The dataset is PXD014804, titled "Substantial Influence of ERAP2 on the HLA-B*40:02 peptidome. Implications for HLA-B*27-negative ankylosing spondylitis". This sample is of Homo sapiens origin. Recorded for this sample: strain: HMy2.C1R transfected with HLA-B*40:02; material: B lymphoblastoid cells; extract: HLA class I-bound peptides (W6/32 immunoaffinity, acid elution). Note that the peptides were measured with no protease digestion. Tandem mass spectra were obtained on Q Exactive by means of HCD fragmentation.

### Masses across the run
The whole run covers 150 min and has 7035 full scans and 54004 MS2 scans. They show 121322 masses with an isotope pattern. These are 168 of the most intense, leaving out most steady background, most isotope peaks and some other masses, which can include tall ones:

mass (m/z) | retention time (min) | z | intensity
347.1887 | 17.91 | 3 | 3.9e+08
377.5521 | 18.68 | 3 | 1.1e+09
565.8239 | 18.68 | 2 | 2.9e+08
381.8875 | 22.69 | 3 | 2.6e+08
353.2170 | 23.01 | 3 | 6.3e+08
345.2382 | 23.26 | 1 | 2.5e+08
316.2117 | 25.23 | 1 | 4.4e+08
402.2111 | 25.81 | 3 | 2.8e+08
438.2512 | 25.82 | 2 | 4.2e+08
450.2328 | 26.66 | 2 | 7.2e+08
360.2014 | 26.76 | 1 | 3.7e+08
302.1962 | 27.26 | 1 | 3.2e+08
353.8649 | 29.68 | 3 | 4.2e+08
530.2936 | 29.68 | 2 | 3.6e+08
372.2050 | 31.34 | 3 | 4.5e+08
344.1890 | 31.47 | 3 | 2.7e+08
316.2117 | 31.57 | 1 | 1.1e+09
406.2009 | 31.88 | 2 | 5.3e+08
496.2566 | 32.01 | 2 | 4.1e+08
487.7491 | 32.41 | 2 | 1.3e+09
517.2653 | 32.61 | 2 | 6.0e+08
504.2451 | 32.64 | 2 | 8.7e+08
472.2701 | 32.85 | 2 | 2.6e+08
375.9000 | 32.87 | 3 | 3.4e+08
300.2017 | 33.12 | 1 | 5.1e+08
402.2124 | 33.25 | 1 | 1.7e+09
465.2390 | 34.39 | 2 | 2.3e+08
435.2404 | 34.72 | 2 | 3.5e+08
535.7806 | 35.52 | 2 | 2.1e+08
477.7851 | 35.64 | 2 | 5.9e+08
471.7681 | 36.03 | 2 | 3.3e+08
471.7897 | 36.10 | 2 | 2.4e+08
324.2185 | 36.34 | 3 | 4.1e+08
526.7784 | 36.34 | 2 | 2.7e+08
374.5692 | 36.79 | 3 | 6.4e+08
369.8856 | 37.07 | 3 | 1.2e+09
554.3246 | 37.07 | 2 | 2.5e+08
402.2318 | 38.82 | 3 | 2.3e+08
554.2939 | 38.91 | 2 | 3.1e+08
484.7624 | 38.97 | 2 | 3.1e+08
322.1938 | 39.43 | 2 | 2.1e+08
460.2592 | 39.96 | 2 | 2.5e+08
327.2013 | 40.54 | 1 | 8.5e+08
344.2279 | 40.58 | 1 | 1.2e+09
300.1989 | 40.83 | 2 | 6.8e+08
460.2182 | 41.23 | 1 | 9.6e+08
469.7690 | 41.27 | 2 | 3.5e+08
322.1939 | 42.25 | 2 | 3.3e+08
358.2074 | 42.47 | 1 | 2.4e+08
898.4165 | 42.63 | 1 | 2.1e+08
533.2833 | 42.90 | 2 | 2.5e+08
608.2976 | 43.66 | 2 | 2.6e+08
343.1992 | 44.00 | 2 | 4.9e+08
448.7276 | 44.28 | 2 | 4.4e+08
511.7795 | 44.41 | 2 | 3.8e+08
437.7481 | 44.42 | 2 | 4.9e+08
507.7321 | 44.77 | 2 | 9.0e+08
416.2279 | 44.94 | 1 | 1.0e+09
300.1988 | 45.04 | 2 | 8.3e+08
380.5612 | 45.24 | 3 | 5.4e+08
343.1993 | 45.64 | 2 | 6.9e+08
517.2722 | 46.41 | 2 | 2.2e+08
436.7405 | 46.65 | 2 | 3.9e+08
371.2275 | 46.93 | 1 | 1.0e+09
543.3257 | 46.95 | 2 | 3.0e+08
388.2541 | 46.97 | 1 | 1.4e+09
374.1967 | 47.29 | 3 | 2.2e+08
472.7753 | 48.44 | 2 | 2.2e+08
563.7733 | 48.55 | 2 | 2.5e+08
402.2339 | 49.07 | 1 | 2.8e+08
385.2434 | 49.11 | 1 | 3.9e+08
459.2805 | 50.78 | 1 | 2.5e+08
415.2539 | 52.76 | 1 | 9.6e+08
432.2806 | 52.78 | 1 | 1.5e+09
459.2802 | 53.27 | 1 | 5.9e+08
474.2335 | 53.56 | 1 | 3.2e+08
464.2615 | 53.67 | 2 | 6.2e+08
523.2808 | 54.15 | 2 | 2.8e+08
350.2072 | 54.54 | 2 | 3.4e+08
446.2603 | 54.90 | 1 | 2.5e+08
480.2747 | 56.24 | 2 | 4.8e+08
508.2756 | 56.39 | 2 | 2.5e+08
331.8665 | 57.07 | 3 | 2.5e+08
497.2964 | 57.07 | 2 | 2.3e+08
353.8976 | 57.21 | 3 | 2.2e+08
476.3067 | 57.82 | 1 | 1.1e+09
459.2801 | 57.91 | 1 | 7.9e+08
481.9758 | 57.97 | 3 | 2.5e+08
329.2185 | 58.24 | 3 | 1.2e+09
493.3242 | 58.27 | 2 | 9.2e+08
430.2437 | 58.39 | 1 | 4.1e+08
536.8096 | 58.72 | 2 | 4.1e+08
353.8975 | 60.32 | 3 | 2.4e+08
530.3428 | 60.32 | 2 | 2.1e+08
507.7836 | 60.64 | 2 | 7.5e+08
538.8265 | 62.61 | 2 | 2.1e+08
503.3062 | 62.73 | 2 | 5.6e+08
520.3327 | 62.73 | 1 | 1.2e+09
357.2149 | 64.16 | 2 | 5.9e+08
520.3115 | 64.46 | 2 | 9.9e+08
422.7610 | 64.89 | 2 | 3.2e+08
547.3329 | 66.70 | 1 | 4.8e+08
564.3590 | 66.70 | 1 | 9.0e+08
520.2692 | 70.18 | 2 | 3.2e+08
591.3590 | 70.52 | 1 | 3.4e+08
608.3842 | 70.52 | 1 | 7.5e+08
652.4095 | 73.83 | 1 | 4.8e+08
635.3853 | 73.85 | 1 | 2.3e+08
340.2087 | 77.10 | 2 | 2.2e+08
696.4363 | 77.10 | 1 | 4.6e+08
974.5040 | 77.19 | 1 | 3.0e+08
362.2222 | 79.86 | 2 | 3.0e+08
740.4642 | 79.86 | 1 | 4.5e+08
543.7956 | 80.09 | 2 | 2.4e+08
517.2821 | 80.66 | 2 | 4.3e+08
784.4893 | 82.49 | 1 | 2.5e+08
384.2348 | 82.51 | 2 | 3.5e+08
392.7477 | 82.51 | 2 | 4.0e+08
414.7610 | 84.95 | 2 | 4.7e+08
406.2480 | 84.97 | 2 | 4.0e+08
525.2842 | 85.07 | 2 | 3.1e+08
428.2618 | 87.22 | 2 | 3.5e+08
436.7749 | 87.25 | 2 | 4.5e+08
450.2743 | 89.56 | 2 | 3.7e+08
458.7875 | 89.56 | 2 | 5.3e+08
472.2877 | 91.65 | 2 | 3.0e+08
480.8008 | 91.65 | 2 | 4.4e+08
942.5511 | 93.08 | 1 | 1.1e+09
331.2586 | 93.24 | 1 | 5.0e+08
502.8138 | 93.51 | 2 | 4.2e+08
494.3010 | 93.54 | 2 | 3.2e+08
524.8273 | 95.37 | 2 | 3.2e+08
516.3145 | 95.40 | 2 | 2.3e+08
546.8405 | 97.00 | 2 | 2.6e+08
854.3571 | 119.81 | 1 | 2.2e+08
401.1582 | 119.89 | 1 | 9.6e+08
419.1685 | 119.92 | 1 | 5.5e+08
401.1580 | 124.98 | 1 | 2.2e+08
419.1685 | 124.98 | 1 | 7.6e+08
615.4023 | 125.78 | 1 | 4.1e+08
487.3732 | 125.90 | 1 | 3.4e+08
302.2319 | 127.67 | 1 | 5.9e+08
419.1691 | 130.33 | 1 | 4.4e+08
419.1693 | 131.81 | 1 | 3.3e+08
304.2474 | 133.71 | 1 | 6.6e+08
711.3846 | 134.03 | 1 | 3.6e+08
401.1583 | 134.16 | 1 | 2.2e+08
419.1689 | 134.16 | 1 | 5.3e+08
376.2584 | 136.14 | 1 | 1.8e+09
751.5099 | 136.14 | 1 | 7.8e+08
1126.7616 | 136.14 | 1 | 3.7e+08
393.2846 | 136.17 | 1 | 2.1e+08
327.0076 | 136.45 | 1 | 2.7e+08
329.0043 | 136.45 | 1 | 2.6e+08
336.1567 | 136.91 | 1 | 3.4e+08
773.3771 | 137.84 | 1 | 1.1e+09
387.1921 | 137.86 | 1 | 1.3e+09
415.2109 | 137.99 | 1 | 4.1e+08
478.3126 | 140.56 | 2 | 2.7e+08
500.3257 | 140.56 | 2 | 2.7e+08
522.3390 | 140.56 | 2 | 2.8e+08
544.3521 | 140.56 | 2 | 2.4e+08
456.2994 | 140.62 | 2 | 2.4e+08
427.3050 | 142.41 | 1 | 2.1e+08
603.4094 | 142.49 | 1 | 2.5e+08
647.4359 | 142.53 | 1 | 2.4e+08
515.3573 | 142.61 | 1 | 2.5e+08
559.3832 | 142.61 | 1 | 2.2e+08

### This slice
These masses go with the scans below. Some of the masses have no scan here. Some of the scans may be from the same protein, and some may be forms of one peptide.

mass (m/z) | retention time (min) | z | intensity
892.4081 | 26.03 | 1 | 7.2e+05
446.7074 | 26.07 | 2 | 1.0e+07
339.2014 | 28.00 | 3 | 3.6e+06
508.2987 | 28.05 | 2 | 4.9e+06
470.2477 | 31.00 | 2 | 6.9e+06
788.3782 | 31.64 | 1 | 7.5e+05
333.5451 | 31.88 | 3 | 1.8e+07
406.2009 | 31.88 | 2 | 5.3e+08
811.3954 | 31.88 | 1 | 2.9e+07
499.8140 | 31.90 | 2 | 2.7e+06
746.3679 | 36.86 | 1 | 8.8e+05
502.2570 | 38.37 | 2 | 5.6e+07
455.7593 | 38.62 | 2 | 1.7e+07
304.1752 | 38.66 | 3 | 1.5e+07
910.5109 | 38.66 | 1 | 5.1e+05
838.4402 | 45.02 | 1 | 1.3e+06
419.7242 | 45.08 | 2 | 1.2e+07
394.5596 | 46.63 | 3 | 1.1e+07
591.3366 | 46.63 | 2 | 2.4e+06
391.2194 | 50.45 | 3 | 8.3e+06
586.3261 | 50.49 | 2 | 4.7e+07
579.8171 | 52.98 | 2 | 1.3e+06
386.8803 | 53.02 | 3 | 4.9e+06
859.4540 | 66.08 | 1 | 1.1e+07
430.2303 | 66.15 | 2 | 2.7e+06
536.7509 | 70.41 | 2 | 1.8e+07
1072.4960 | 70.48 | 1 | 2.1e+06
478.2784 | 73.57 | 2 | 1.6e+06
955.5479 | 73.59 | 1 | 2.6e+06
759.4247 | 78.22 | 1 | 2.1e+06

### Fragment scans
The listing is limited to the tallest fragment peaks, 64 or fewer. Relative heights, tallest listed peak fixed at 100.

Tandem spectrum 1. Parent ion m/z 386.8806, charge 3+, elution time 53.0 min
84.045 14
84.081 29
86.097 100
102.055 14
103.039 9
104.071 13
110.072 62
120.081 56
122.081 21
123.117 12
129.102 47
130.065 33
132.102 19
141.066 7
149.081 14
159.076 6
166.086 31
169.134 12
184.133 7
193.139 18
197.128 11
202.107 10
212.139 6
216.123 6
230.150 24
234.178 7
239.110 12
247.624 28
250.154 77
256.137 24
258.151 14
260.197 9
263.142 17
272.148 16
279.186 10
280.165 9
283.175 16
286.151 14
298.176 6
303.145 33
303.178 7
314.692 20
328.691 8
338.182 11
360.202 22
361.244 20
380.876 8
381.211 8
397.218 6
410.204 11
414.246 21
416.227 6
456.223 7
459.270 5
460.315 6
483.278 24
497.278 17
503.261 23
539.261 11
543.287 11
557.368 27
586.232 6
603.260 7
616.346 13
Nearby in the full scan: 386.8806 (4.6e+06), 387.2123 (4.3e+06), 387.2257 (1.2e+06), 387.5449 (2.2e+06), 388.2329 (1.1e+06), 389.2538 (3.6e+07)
Matches:
#1 REKELSIHF	99%
Peak annotations: 86.097 (imm. L/I), 110.072 (imm. H), 120.081 (imm. F), 303.145 (y2), 166.086 (y1), 84.081 (imm. K-NH3), 503.261 (y4), 414.246 (b3), 263.142 (b4-H2O²⁺), 497.278 (b8²⁺), 272.148 (b4²⁺), 84.045 (imm. E-H2O), 286.151 (b2), 102.055 (imm. E), 616.346 (y5), 338.182 (int(SIH)), 543.287 (b4), 381.211 (prec-H2O³⁺ M+1), 328.691 (b5²⁺), 380.876 (prec-H2O³⁺), 416.227 (y3), 397.218 (b3-NH3)

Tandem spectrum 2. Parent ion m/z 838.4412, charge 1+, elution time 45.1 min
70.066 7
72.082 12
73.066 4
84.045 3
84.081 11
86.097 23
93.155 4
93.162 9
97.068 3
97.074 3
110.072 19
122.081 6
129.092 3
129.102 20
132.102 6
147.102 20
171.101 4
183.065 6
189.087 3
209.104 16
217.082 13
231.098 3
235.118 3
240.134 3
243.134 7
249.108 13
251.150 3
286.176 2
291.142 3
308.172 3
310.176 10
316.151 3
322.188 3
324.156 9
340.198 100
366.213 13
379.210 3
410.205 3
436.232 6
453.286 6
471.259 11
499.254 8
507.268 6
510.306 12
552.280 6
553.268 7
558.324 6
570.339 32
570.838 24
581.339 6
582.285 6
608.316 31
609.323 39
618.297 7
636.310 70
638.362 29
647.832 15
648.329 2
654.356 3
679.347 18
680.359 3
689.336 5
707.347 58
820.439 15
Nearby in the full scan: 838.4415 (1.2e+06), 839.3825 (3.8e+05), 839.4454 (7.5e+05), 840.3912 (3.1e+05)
Matches:
#1 AEGAGLHAL	99%
Peak annotations: 340.198 (y3), 636.310 (b7), 707.347 (b8), 608.316 (a7), 638.362 (y7), 86.097 (imm. L/I), 110.072 (imm. H), 209.104 (int(HA)), 820.439 (prec-H2O), 510.306 (y5), 471.259 (a6), 499.254 (b6), 618.297 (b7-H2O), 132.102 (y1), 581.339 (y6), 453.286 (y4), 689.336 (b8-H2O), 308.172 (int(GLH)), 379.210 (int(AGLH)), 84.045 (imm. E-H2O), 251.150 (int(LH)), 322.188 (y3-H2O)

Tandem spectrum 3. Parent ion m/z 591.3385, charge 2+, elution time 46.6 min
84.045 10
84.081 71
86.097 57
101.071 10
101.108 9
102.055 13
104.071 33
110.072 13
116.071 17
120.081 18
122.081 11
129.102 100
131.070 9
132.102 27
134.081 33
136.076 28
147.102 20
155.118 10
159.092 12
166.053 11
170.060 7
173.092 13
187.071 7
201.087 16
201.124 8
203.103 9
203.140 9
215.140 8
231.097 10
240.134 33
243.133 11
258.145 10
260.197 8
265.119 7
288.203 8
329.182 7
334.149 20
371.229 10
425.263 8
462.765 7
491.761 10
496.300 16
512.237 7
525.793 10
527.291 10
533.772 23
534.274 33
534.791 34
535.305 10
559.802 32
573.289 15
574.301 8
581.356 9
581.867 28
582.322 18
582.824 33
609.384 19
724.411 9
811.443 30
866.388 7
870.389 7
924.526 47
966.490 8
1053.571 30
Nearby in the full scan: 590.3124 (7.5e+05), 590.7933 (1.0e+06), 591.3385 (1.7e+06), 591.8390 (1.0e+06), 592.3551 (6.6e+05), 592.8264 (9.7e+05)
Matches:
#1 KELSDIAHRI	99%
Peak annotations: 84.081 (imm. K-NH3), 86.097 (imm. L/I), 924.526 (y8), 582.824 (prec-NH3²⁺), 240.134 (b2-H2O), 1053.571 (y9), 811.443 (y7), 132.102 (y1), 609.384 (y5), 496.300 (y4), 573.289 (b5), 102.055 (imm. E), 110.072 (imm. H), 84.045 (imm. E-H2O), 258.145 (b2), 371.229 (b3), 527.291 (y9²⁺), 525.793 (b9²⁺), 724.411 (y6), 101.108 (a1), 425.263 (y3), 288.203 (y2), 462.765 (y8²⁺)

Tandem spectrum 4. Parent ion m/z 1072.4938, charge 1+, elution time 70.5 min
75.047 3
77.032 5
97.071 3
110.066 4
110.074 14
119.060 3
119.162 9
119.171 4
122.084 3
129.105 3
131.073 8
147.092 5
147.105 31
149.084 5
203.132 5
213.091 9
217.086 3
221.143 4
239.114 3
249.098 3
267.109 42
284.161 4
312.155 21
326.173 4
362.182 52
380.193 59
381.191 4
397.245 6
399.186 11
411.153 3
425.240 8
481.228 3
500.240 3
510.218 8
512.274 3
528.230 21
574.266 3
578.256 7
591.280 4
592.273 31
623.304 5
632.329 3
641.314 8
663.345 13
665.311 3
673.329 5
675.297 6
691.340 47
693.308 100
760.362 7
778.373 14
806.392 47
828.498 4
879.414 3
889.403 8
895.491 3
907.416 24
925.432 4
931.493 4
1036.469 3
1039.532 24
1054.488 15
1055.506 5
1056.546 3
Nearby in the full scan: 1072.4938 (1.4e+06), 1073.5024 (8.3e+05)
Matches:
#1 HELPDVSEF	99%
Peak annotations: 693.308 (y6), 380.193 (b3), 691.340 (b6), 806.392 (y7), 267.109 (b2), 592.273 (b5), 907.416 (b8), 312.155 (int(PDV)), 528.230 (int(PDVSE)), 1054.488 (prec-H2O), 778.373 (b7), 663.345 (a6), 399.186 (int(PDVS)), 425.240 (int(LPDV)), 889.403 (b8-H2O), 760.362 (b7-H2O), 675.297 (y6-H2O), 673.329 (b6-H2O), 326.173 (int(LPD)), 481.228 (y4), 239.114 (a2), 574.266 (b5-H2O)

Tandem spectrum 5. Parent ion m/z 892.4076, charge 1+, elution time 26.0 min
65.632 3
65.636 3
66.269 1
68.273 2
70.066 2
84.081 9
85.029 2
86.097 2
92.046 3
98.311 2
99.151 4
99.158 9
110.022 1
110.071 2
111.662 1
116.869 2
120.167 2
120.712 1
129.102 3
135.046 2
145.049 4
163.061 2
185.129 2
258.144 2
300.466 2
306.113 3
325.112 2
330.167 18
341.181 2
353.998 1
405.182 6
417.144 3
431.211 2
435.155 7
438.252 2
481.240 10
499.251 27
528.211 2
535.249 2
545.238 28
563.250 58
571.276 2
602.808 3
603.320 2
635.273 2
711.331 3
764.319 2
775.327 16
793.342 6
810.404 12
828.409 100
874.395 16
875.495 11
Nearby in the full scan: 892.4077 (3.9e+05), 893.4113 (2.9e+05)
Matches:
#1 KEM(ox)GTPDV	99%
Peak annotations: 828.409 (prec-CH4SO), 563.250 (b5), 545.238 (b5-H2O), 499.251 (b5-CH4SO), 330.167 (y3), 874.395 (prec-H2O), 775.327 (b7), 84.081 (imm. K-NH3), 435.155 (int(EM(ox)GT)), 405.182 (b3), 306.113 (int(M(ox)GT)), 711.331 (b7-CH4SO), 764.319 (y7), 635.273 (y6), 341.181 (b3-CH4SO), 571.276 (y6-CH4SO), 70.066 (imm. P), 258.144 (b2), 431.211 (y4)

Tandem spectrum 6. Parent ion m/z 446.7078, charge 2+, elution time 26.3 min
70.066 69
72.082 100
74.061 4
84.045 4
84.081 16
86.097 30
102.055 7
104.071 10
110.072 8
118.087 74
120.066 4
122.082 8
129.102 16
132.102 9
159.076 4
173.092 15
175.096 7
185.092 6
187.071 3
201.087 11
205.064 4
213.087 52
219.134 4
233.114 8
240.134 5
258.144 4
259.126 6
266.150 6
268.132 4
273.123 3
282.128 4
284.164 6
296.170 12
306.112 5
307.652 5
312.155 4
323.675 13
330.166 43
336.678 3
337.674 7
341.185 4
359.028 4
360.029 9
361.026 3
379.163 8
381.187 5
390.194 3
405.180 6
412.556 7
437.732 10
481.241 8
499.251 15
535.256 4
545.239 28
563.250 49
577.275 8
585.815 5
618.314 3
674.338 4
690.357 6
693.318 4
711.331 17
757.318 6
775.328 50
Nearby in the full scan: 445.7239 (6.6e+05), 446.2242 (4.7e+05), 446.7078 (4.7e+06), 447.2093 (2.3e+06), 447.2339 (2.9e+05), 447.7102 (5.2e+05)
The same neutral mass as scan 5, in a different charge state and at about the same time. The peaks in common include that scan's b2, b3, b5, b7 and y3.
Matches:
#1 KEM(ox)GTPDV	99%
Peak annotations: 72.082 (imm. V), 118.087 (y1), 70.066 (imm. P), 213.087 (int(PD)), 775.328 (b7), 563.250 (b5), 330.166 (y3), 545.239 (b5-H2O), 711.331 (b7-CH4SO), 84.081 (imm. K-NH3), 499.251 (b5-CH4SO), 233.114 (y2), 379.163 (b7-H2O²⁺), 102.055 (imm. E), 757.318 (b7-H2O), 185.092 (int(PD-CO)), 405.180 (b3), 240.134 (b2-H2O), 306.112 (int(M(ox)GT)), 535.256 (a5), 159.076 (int(GT)), 341.185 (b3-CH4SO), 312.155 (y3-H2O), 205.064 (int(M(ox)G)), 74.061 (imm. T), 282.128 (b5²⁺), 258.144 (b2), 84.045 (imm. E-H2O), 273.123 (b5-H2O²⁺)

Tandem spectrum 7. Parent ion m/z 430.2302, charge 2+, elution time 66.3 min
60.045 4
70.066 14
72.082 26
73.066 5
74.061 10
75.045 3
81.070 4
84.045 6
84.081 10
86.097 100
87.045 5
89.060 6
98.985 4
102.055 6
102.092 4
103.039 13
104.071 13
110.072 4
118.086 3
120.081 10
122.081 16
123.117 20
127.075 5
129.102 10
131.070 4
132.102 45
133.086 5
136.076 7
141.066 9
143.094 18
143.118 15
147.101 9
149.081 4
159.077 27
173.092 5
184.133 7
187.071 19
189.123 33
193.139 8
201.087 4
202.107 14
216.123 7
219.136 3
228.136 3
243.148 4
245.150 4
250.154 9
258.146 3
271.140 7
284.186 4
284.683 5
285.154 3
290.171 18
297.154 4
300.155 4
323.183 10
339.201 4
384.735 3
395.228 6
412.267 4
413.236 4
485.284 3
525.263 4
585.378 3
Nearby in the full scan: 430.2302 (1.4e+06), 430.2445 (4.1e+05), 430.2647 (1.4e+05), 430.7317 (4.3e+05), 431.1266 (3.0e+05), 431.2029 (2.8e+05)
Matches:
#1 GEINGVTGL	90%
Peak annotations: 86.097 (imm. L/I), 132.102 (y1), 189.123 (y2), 159.077 (a2), 72.082 (imm. V), 187.071 (b2), 290.171 (y3), 74.061 (imm. T), 271.140 (int(NGV)), 102.055 (imm. E), 84.045 (imm. E-H2O), 300.155 (b3), 228.136 (int(IN)), 285.154 (int(ING)), 258.146 (int(GVT))

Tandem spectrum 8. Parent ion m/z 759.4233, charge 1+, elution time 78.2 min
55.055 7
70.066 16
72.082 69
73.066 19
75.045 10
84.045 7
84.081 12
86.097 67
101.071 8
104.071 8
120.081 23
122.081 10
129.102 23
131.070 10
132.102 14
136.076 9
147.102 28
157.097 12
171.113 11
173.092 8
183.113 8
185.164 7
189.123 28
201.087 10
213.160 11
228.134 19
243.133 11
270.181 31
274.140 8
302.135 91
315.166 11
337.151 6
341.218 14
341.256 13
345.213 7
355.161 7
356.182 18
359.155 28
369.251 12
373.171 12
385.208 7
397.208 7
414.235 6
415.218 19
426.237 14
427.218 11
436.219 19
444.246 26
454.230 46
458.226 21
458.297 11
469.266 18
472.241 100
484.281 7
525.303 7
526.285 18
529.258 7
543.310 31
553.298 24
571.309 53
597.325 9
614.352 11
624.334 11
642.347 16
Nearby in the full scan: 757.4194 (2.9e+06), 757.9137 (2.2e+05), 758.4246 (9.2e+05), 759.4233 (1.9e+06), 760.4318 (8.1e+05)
Matches:
#1 SDVLGVAV	99%
Peak annotations: 472.241 (b5), 302.135 (b3), 72.082 (imm. V), 86.097 (imm. L/I), 571.309 (b6), 454.230 (b5-H2O), 543.310 (a6), 270.181 (y3-H2O), 189.123 (y2), 444.246 (a5), 553.298 (b6-H2O), 129.102 (int(GV-CO)), 228.134 (int(GVA)), 415.218 (b4), 642.347 (b7), 341.218 (int(LGVA)), 369.251 (int(VLGV)), 157.097 (int(GV)), 213.160 (int(VL)), 624.334 (b7-H2O), 171.113 (y2-H2O), 614.352 (a7), 458.297 (y5), 274.140 (a3), 397.208 (b4-H2O), 385.208 (int(DVLG)), 185.164 (int(VL-CO)), 345.213 (y4)

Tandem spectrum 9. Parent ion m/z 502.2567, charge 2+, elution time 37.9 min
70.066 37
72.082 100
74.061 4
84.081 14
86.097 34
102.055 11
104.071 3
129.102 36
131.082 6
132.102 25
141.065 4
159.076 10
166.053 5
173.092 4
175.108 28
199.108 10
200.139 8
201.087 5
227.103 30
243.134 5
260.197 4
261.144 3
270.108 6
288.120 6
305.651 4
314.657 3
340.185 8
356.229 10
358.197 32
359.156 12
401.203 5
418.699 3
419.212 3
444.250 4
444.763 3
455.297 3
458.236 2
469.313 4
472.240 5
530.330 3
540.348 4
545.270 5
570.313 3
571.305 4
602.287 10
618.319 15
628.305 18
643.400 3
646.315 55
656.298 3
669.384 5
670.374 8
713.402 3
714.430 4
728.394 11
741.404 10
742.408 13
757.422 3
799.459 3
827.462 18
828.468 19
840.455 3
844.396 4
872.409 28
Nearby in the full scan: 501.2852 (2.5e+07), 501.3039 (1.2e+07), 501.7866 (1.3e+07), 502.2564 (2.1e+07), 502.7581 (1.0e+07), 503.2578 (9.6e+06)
Matches:
#1 REATSTPEI	95%
Peak annotations: 646.315 (b6), 70.066 (imm. P), 86.097 (imm. L/I), 358.197 (y3), 872.409 (b8), 132.102 (y1), 628.305 (b6-H2O), 618.319 (a6), 102.055 (imm. E), 340.185 (y3-H2O), 243.134 (y2-H2O), 545.270 (b5), 74.061 (imm. T), 314.657 (b6-H2O²⁺), 261.144 (y2), 458.236 (b4)

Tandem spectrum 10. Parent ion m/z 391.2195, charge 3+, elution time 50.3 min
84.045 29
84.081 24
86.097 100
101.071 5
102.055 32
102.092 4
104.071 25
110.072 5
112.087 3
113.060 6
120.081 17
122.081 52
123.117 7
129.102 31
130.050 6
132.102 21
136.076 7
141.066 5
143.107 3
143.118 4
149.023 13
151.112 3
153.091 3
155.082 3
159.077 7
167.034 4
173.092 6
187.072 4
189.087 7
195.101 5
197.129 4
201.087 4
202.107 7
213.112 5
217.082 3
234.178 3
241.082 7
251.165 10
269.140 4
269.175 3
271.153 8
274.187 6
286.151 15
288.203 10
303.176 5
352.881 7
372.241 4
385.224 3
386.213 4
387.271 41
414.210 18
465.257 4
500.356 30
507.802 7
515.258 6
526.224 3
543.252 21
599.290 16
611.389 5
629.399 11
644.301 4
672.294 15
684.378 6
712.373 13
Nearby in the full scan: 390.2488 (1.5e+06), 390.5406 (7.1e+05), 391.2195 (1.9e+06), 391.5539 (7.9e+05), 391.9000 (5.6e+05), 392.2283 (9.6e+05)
Matches:
#1 REQEEIVRL	99%
Peak annotations: 86.097 (imm. L/I), 387.271 (y3), 102.055 (imm. E), 500.356 (y4), 84.045 (imm. E-H2O), 543.252 (b4), 132.102 (y1), 414.210 (b3), 672.294 (b5), 286.151 (b2), 629.399 (y5), 288.203 (y2), 515.258 (a4), 611.389 (y5-H2O), 101.071 (imm. Q), 386.213 (a3), 644.301 (a5), 526.224 (b4-NH3), 112.087 (imm. R-NH3)

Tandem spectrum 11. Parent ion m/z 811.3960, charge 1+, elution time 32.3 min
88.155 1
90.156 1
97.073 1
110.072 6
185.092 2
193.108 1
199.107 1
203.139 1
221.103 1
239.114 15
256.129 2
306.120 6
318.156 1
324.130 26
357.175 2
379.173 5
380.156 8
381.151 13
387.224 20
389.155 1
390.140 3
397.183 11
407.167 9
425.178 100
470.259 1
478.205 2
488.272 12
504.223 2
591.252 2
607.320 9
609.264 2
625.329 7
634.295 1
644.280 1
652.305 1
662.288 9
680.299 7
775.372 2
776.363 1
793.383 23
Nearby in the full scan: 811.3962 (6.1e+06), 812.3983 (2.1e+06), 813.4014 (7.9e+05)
Matches:
#1 GEHTPSAL	99%
Peak annotations: 425.178 (b4), 324.130 (b3), 793.383 (prec-H2O), 387.224 (y4), 239.114 (int(HT)), 488.272 (y5), 397.183 (a4), 407.167 (b4-H2O), 607.320 (y6-H2O), 662.288 (b7-H2O), 680.299 (b7), 625.329 (y6), 110.072 (imm. H), 591.252 (b6-H2O), 256.129 (int(PSA)), 609.264 (b6), 504.223 (b5-H2O), 357.175 (int(TPSA)), 185.092 (int(PS)), 221.103 (int(HT-H2O)), 203.139 (y2), 470.259 (y5-H2O), 652.305 (a7), 199.107 (int(TP))

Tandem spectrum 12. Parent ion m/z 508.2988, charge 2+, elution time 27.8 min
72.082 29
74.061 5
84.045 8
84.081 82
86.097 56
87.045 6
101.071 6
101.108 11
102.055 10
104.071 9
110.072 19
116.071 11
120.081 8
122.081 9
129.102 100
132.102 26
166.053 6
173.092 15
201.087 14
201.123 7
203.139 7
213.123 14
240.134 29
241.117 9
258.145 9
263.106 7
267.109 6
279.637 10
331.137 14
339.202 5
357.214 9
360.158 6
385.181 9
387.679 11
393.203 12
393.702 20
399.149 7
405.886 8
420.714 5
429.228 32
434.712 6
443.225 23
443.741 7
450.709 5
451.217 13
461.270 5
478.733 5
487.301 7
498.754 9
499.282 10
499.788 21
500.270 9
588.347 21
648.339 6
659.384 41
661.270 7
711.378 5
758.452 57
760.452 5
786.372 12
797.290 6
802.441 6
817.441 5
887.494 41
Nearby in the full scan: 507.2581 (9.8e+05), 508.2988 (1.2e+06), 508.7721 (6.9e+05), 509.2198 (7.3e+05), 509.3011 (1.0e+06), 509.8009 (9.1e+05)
Matches:
#1 KEVATAIRGA	98%
Peak annotations: 84.081 (imm. K-NH3), 758.452 (y8), 86.097 (imm. L/I), 887.494 (y9), 659.384 (y7), 240.134 (b2-H2O), 72.082 (imm. V), 588.347 (y6), 499.788 (prec-NH3²⁺), 101.108 (a1), 102.055 (imm. E), 357.214 (b3), 258.145 (b2), 241.117 (b2-NH3), 84.045 (imm. E-H2O), 487.301 (y5), 74.061 (imm. T), 339.202 (b3-H2O)

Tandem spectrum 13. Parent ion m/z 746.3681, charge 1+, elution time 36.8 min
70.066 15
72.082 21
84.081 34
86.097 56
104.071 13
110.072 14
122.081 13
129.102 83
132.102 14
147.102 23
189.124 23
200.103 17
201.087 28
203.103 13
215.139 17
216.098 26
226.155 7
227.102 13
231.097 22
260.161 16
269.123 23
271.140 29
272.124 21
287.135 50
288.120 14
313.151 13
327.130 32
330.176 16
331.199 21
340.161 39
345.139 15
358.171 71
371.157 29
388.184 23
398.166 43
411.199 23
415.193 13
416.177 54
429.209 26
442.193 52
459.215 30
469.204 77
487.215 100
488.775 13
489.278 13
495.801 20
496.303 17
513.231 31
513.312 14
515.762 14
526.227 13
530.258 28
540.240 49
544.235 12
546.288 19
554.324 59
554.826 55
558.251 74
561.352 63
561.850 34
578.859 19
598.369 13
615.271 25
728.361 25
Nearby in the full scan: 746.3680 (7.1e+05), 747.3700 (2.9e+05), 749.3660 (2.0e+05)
Matches:
#1 AESGAAAGL	99%
Peak annotations: 487.215 (b6), 469.204 (b6-H2O), 558.251 (b7), 86.097 (imm. L/I), 416.177 (b5), 287.135 (int(SGAA)), 540.240 (b7-H2O), 398.166 (b5-H2O), 327.130 (b4-H2O), 271.140 (int(GAAA)), 201.087 (b2), 530.258 (a7), 216.098 (int(SGA)), 728.361 (prec-H2O), 615.271 (b8), 388.184 (a5), 189.124 (y2), 331.199 (y4), 546.288 (y7), 200.103 (int(GAA)), 260.161 (y3), 345.139 (b4), 132.102 (y1), 288.120 (b3)

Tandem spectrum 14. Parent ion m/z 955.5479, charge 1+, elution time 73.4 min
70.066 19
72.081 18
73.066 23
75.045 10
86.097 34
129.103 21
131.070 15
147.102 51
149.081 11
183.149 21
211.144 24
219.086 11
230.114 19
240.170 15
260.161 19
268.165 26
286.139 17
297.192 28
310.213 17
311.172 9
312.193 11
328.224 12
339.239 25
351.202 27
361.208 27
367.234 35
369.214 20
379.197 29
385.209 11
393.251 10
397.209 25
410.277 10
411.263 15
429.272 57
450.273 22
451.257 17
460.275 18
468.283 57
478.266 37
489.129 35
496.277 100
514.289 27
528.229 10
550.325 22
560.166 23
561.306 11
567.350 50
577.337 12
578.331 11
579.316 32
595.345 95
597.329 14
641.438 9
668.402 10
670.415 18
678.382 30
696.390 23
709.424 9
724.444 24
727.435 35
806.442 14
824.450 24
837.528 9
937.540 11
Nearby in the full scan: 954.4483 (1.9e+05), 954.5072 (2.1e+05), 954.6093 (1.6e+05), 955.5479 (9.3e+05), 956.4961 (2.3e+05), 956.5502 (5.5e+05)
Matches:
#1 VEGPIVTQI	99%
Peak annotations: 496.277 (b5), 595.345 (b6), 468.283 (a5), 567.350 (a6), 478.266 (b5-H2O), 727.435 (y7), 367.234 (int(GPIV)), 86.097 (imm. L/I), 678.382 (b7-H2O), 361.208 (y3), 268.165 (int(GPI)), 397.209 (int(EGPI)), 824.450 (b8), 696.390 (b7), 70.066 (imm. P), 260.161 (y2), 460.275 (y4), 670.415 (y6), 72.081 (imm. V), 310.213 (int(PIV)), 286.139 (b3), 411.263 (int(PIVT)), 806.442 (b8-H2O), 577.337 (b6-H2O), 937.540 (prec-H2O), 668.402 (a7), 709.424 (y7-H2O)

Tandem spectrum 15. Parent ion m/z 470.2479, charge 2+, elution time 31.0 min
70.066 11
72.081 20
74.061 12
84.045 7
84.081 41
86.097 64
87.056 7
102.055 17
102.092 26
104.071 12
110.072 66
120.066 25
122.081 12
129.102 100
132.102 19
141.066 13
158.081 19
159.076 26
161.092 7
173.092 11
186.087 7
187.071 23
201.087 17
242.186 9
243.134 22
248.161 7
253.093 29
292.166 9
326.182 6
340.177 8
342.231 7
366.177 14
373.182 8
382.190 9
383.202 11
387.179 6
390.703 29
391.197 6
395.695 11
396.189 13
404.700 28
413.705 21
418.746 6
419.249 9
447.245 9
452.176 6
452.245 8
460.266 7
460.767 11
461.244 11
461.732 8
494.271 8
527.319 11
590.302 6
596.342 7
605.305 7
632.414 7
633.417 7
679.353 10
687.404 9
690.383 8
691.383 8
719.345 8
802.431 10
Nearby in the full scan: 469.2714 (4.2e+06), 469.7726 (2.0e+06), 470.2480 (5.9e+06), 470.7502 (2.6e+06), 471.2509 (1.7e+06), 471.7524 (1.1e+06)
Matches:
#1 HDIKNAEL	99%
Peak annotations: 110.072 (imm. H), 86.097 (imm. L/I), 84.081 (imm. K-NH3), 253.093 (b2), 404.700 (b7²⁺), 243.134 (y2-H2O), 132.102 (y1), 102.055 (imm. E), 366.177 (b3), 396.189 (b7-NH3²⁺), 461.244 (prec-H2O²⁺), 395.695 (b7-H2O²⁺), 679.353 (b6), 802.431 (y7), 687.404 (y6), 494.271 (b4), 340.177 (b6²⁺), 461.732 (prec-NH3²⁺), 84.045 (imm. E-H2O), 87.056 (imm. N), 590.302 (b5-H2O)

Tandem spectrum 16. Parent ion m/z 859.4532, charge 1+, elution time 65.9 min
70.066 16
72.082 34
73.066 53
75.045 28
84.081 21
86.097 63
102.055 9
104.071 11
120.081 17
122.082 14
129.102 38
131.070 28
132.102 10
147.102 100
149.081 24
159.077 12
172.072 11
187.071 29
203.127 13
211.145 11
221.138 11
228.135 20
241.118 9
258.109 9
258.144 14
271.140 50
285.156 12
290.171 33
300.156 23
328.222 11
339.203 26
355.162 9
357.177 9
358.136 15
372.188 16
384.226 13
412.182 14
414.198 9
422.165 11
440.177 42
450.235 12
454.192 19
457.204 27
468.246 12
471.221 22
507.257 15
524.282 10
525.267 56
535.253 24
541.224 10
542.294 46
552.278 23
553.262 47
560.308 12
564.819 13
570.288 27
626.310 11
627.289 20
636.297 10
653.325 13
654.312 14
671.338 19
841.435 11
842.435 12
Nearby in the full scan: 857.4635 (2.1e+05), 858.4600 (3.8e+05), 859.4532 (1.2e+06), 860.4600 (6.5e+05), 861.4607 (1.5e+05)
Same neutral mass as scan 7, in a different charge state and at about the same time. The peaks in common include scan 7's b2, b3, y1 and y3.
Matches:
#1 GEINGVTGL	99%
Peak annotations: 86.097 (imm. L/I), 271.140 (int(NGV)), 553.262 (b6-NH3), 542.294 (y6-H2O), 72.082 (imm. V), 290.171 (y3), 187.071 (b2), 570.288 (b6), 552.278 (b6-H2O), 300.156 (b3), 471.221 (b5), 671.338 (b7), 454.192 (b5-NH3), 372.188 (int(NGVT)), 258.144 (int(GVT)), 654.312 (b7-NH3), 653.325 (b7-H2O), 384.226 (int(INGV)), 159.077 (a2), 560.308 (y6), 285.156 (int(ING)), 841.435 (prec-H2O), 132.102 (y1), 414.198 (b4), 357.177 (int(EIN)), 102.055 (imm. E)

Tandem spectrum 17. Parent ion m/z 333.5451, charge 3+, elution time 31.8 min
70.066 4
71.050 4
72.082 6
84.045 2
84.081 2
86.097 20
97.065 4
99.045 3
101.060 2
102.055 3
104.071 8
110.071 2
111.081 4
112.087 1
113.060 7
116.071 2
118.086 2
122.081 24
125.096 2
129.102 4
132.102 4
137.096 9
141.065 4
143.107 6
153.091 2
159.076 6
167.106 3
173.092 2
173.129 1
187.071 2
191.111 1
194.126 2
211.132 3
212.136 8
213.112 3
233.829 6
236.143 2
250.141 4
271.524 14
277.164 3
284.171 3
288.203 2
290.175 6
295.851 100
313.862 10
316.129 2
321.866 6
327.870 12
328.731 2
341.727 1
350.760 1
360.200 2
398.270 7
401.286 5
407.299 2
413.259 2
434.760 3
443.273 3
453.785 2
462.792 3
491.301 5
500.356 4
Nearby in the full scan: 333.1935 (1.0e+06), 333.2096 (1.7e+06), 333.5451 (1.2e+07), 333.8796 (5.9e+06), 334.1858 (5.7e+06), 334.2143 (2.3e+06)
Matches:
#1 GERRVIRL	99%
Peak annotations: 86.097 (imm. L/I), 271.524 (y6³⁺), 327.870 (prec-NH3³⁺), 398.270 (y6-NH3²⁺), 72.082 (imm. V), 159.076 (a2), 401.286 (y3), 250.141 (b4²⁺), 500.356 (y4), 132.102 (y1), 462.792 (y7-NH3²⁺), 102.055 (imm. E), 288.203 (y2), 84.045 (imm. E-H2O), 187.071 (b2), 328.731 (y5²⁺), 112.087 (imm. R-NH3)

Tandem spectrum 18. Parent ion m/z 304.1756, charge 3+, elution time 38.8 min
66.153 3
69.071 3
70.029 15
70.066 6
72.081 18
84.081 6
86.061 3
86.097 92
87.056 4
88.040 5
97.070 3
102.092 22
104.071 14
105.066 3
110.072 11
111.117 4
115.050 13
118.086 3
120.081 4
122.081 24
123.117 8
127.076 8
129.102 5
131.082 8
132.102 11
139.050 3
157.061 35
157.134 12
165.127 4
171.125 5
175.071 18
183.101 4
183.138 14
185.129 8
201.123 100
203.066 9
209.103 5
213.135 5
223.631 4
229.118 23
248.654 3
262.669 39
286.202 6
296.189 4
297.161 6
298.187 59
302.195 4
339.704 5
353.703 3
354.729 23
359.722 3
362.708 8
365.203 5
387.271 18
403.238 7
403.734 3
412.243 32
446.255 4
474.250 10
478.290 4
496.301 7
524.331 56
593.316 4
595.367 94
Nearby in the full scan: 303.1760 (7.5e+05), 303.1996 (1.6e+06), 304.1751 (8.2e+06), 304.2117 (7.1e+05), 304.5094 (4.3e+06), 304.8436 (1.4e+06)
Matches:
#1 SDIAHRIV	99%
Peak annotations: 201.123 (int(DI-CO)), 595.367 (y5), 86.097 (imm. L/I), 298.187 (y5²⁺), 524.331 (y4), 262.669 (y4²⁺), 412.243 (y7²⁺), 354.729 (y6²⁺), 229.118 (int(DI)), 72.081 (imm. V), 175.071 (a2), 387.271 (y3), 157.134 (int(IA-CO)), 110.072 (imm. H), 203.066 (b2), 185.129 (int(IA)), 403.238 (y7-H2O²⁺), 365.203 (int(AHR)), 88.040 (imm. D), 209.103 (int(AH)), 478.290 (int(IAHR)), 118.086 (y1)

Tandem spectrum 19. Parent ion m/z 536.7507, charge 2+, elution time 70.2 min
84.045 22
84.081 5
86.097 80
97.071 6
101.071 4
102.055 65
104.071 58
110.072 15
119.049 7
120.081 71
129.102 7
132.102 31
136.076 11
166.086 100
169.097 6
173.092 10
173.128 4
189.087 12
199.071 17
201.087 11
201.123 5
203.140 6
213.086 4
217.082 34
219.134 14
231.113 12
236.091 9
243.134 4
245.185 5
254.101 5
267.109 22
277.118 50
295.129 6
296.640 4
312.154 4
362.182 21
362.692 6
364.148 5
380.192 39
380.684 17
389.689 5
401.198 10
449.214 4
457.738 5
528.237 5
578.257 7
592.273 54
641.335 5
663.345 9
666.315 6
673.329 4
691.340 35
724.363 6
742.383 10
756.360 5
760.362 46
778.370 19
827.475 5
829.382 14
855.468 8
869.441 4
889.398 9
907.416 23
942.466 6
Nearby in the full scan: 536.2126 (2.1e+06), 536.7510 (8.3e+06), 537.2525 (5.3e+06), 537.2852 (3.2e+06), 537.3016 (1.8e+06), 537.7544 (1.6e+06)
The same neutral mass as scan 4, at another charge and at about the same time. The peaks in common include that scan's b2, b3, b5, b6, b7 and b8.
Matches:
#1 HELPDVSEF	99%
Peak annotations: 166.086 (y1), 86.097 (imm. L/I), 120.081 (imm. F), 102.055 (imm. E), 592.273 (b5), 277.118 (y2-H2O), 760.362 (b7-H2O), 380.192 (b3), 691.340 (b6), 217.082 (int(SE)), 907.416 (b8), 267.109 (b2), 84.045 (imm. E-H2O), 362.182 (b3-H2O), 778.370 (b7), 380.684 (b7-H2O²⁺), 199.071 (int(SE-H2O)), 110.072 (imm. H), 189.087 (int(SE-CO)), 889.398 (b8-H2O), 663.345 (a6), 295.129 (y2), 528.237 (prec-NH3²⁺), 364.148 (y3-H2O), 389.689 (b7²⁺), 673.329 (b6-H2O), 312.154 (int(PDV)), 213.086 (int(PD)), 243.134 (int(EL)), 296.640 (b5²⁺)

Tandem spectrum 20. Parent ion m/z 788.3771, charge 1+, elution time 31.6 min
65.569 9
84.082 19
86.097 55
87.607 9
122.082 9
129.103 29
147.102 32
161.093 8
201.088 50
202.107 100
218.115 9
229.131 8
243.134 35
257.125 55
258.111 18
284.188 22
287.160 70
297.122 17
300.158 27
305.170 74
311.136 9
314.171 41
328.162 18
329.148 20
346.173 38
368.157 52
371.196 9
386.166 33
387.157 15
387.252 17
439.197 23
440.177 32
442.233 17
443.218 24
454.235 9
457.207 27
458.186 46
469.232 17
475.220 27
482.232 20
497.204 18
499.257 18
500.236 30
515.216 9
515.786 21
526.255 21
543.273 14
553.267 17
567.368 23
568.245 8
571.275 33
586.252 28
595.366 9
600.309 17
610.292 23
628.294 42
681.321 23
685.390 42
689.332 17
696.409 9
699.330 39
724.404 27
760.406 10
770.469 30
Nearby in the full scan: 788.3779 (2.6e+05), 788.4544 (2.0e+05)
Matches:
#1 AEIEGAGAA	99%
Peak annotations: 86.097 (imm. L/I), 257.125 (int(GAGA)), 201.088 (b2), 628.294 (b7), 314.171 (b3), 699.330 (b8), 346.173 (y5), 571.275 (b6), 500.236 (b5), 457.207 (y6-H2O), 475.220 (y6), 300.158 (int(IEG)), 443.218 (b4), 681.321 (b8-H2O), 610.292 (b7-H2O), 482.232 (b5-H2O), 258.111 (int(EGA)), 553.267 (b6-H2O), 218.115 (y3), 371.196 (int(IEGA)), 161.093 (y2)

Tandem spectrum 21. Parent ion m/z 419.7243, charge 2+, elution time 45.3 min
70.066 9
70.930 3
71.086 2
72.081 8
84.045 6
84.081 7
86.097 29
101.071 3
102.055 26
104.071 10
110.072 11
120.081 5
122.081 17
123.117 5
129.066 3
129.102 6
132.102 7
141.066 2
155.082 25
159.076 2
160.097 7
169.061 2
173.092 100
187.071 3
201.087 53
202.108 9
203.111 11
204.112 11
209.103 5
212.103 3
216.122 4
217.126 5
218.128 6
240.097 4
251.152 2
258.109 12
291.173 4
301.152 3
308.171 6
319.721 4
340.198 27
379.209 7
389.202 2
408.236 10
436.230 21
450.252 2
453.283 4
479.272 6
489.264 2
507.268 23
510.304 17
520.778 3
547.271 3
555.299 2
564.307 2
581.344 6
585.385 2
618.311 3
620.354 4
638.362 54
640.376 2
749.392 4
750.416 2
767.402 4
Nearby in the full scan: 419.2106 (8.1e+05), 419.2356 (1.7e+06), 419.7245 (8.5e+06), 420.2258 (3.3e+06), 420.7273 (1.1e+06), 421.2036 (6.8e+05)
Same neutral mass as scan 2, at another charge and at about the same time. The peaks in common include scan 2's y1, y3, y4, y5, y6 and y7.
Matches:
#1 AEGAGLHAL	99%
Peak annotations: 173.092 (a2), 638.362 (y7), 201.087 (b2), 86.097 (imm. L/I), 340.198 (y3), 102.055 (imm. E), 510.304 (y5), 258.109 (b3), 110.072 (imm. H), 379.209 (int(AGLH)), 132.102 (y1), 84.045 (imm. E-H2O), 308.171 (int(GLH)), 581.344 (y6), 209.103 (int(HA)), 453.283 (y4), 767.402 (y8), 749.392 (y8-H2O), 291.173 (y6²⁺), 240.097 (b3-H2O), 129.066 (int(GA)), 101.071 (int(GA-CO)), 187.071 (int(EG)), 159.076 (int(EG-CO)), 251.152 (int(LH)), 169.061 (int(EG-H2O))

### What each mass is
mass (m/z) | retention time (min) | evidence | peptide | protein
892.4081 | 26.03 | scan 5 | KEM(ox)GTPDV | RPL31
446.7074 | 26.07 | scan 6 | KEM(ox)GTPDV | RPL31
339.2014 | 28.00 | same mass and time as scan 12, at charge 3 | KEVATAIRGA | RPS2
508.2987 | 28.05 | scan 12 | KEVATAIRGA | RPS2
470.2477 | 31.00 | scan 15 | HDIKNAEL | TTC13
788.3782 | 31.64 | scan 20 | AEIEGAGAA | EIF5B
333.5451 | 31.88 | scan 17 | GERRVIRL | DOK3
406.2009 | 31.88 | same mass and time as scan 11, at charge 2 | GEHTPSAL | ALDOA
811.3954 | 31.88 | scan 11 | GEHTPSAL | ALDOA
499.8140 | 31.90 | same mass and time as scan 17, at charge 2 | GERRVIRL | DOK3
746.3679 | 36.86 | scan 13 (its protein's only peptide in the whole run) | AESGAAAGL | PIP5K1C (rests on one peptide)
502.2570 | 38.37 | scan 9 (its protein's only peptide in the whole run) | REATSTPEI | RNF4 (rests on one peptide)
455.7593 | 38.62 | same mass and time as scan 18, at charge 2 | SDIAHRIV | ALDOA
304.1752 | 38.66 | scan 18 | SDIAHRIV | ALDOA
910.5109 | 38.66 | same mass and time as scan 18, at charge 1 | SDIAHRIV | ALDOA
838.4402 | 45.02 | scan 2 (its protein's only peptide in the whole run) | AEGAGLHAL | DENND4B (rests on one peptide)
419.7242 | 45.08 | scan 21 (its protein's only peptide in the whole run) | AEGAGLHAL | DENND4B (rests on one peptide)
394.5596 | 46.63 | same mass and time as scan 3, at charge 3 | KELSDIAHRI | ALDOA
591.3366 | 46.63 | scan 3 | KELSDIAHRI | ALDOA
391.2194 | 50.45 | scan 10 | REQEEIVRL | ITSN2
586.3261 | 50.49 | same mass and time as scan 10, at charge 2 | REQEEIVRL | ITSN2
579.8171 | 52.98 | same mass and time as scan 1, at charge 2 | REKELSIHF | MAT2B
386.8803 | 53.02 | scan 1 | REKELSIHF | MAT2B
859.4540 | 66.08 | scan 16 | GEINGVTGL | ITSN2
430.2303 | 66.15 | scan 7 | GEINGVTGL | ITSN2
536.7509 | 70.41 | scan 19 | HELPDVSEF | EMC7
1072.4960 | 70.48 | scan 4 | HELPDVSEF | EMC7
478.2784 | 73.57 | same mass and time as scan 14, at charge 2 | VEGPIVTQI | EIF5B
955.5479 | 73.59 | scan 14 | VEGPIVTQI | EIF5B
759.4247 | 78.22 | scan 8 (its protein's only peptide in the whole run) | SDVLGVAV | SNUPN (rests on one peptide)

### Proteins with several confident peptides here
- Scans 3, 11 and 18: 3 peptides of Fructose-bisphosphate aldolase A (ALDOA, P04075). These scans cover residues 14-24 and 155-162 of its 364 residues.
- Scans 7, 10 and 16: 2 peptides of Intersectin-2 (ITSN2, Q9NZM3). These scans cover residues 476-484 and 1167-1175 of its 1697 residues.
- Scans 14 and 20: 2 peptides of Eukaryotic translation initiation factor 5B (EIF5B, O60841). These scans cover residues 24-32 and 893-901 of its 1220 residues.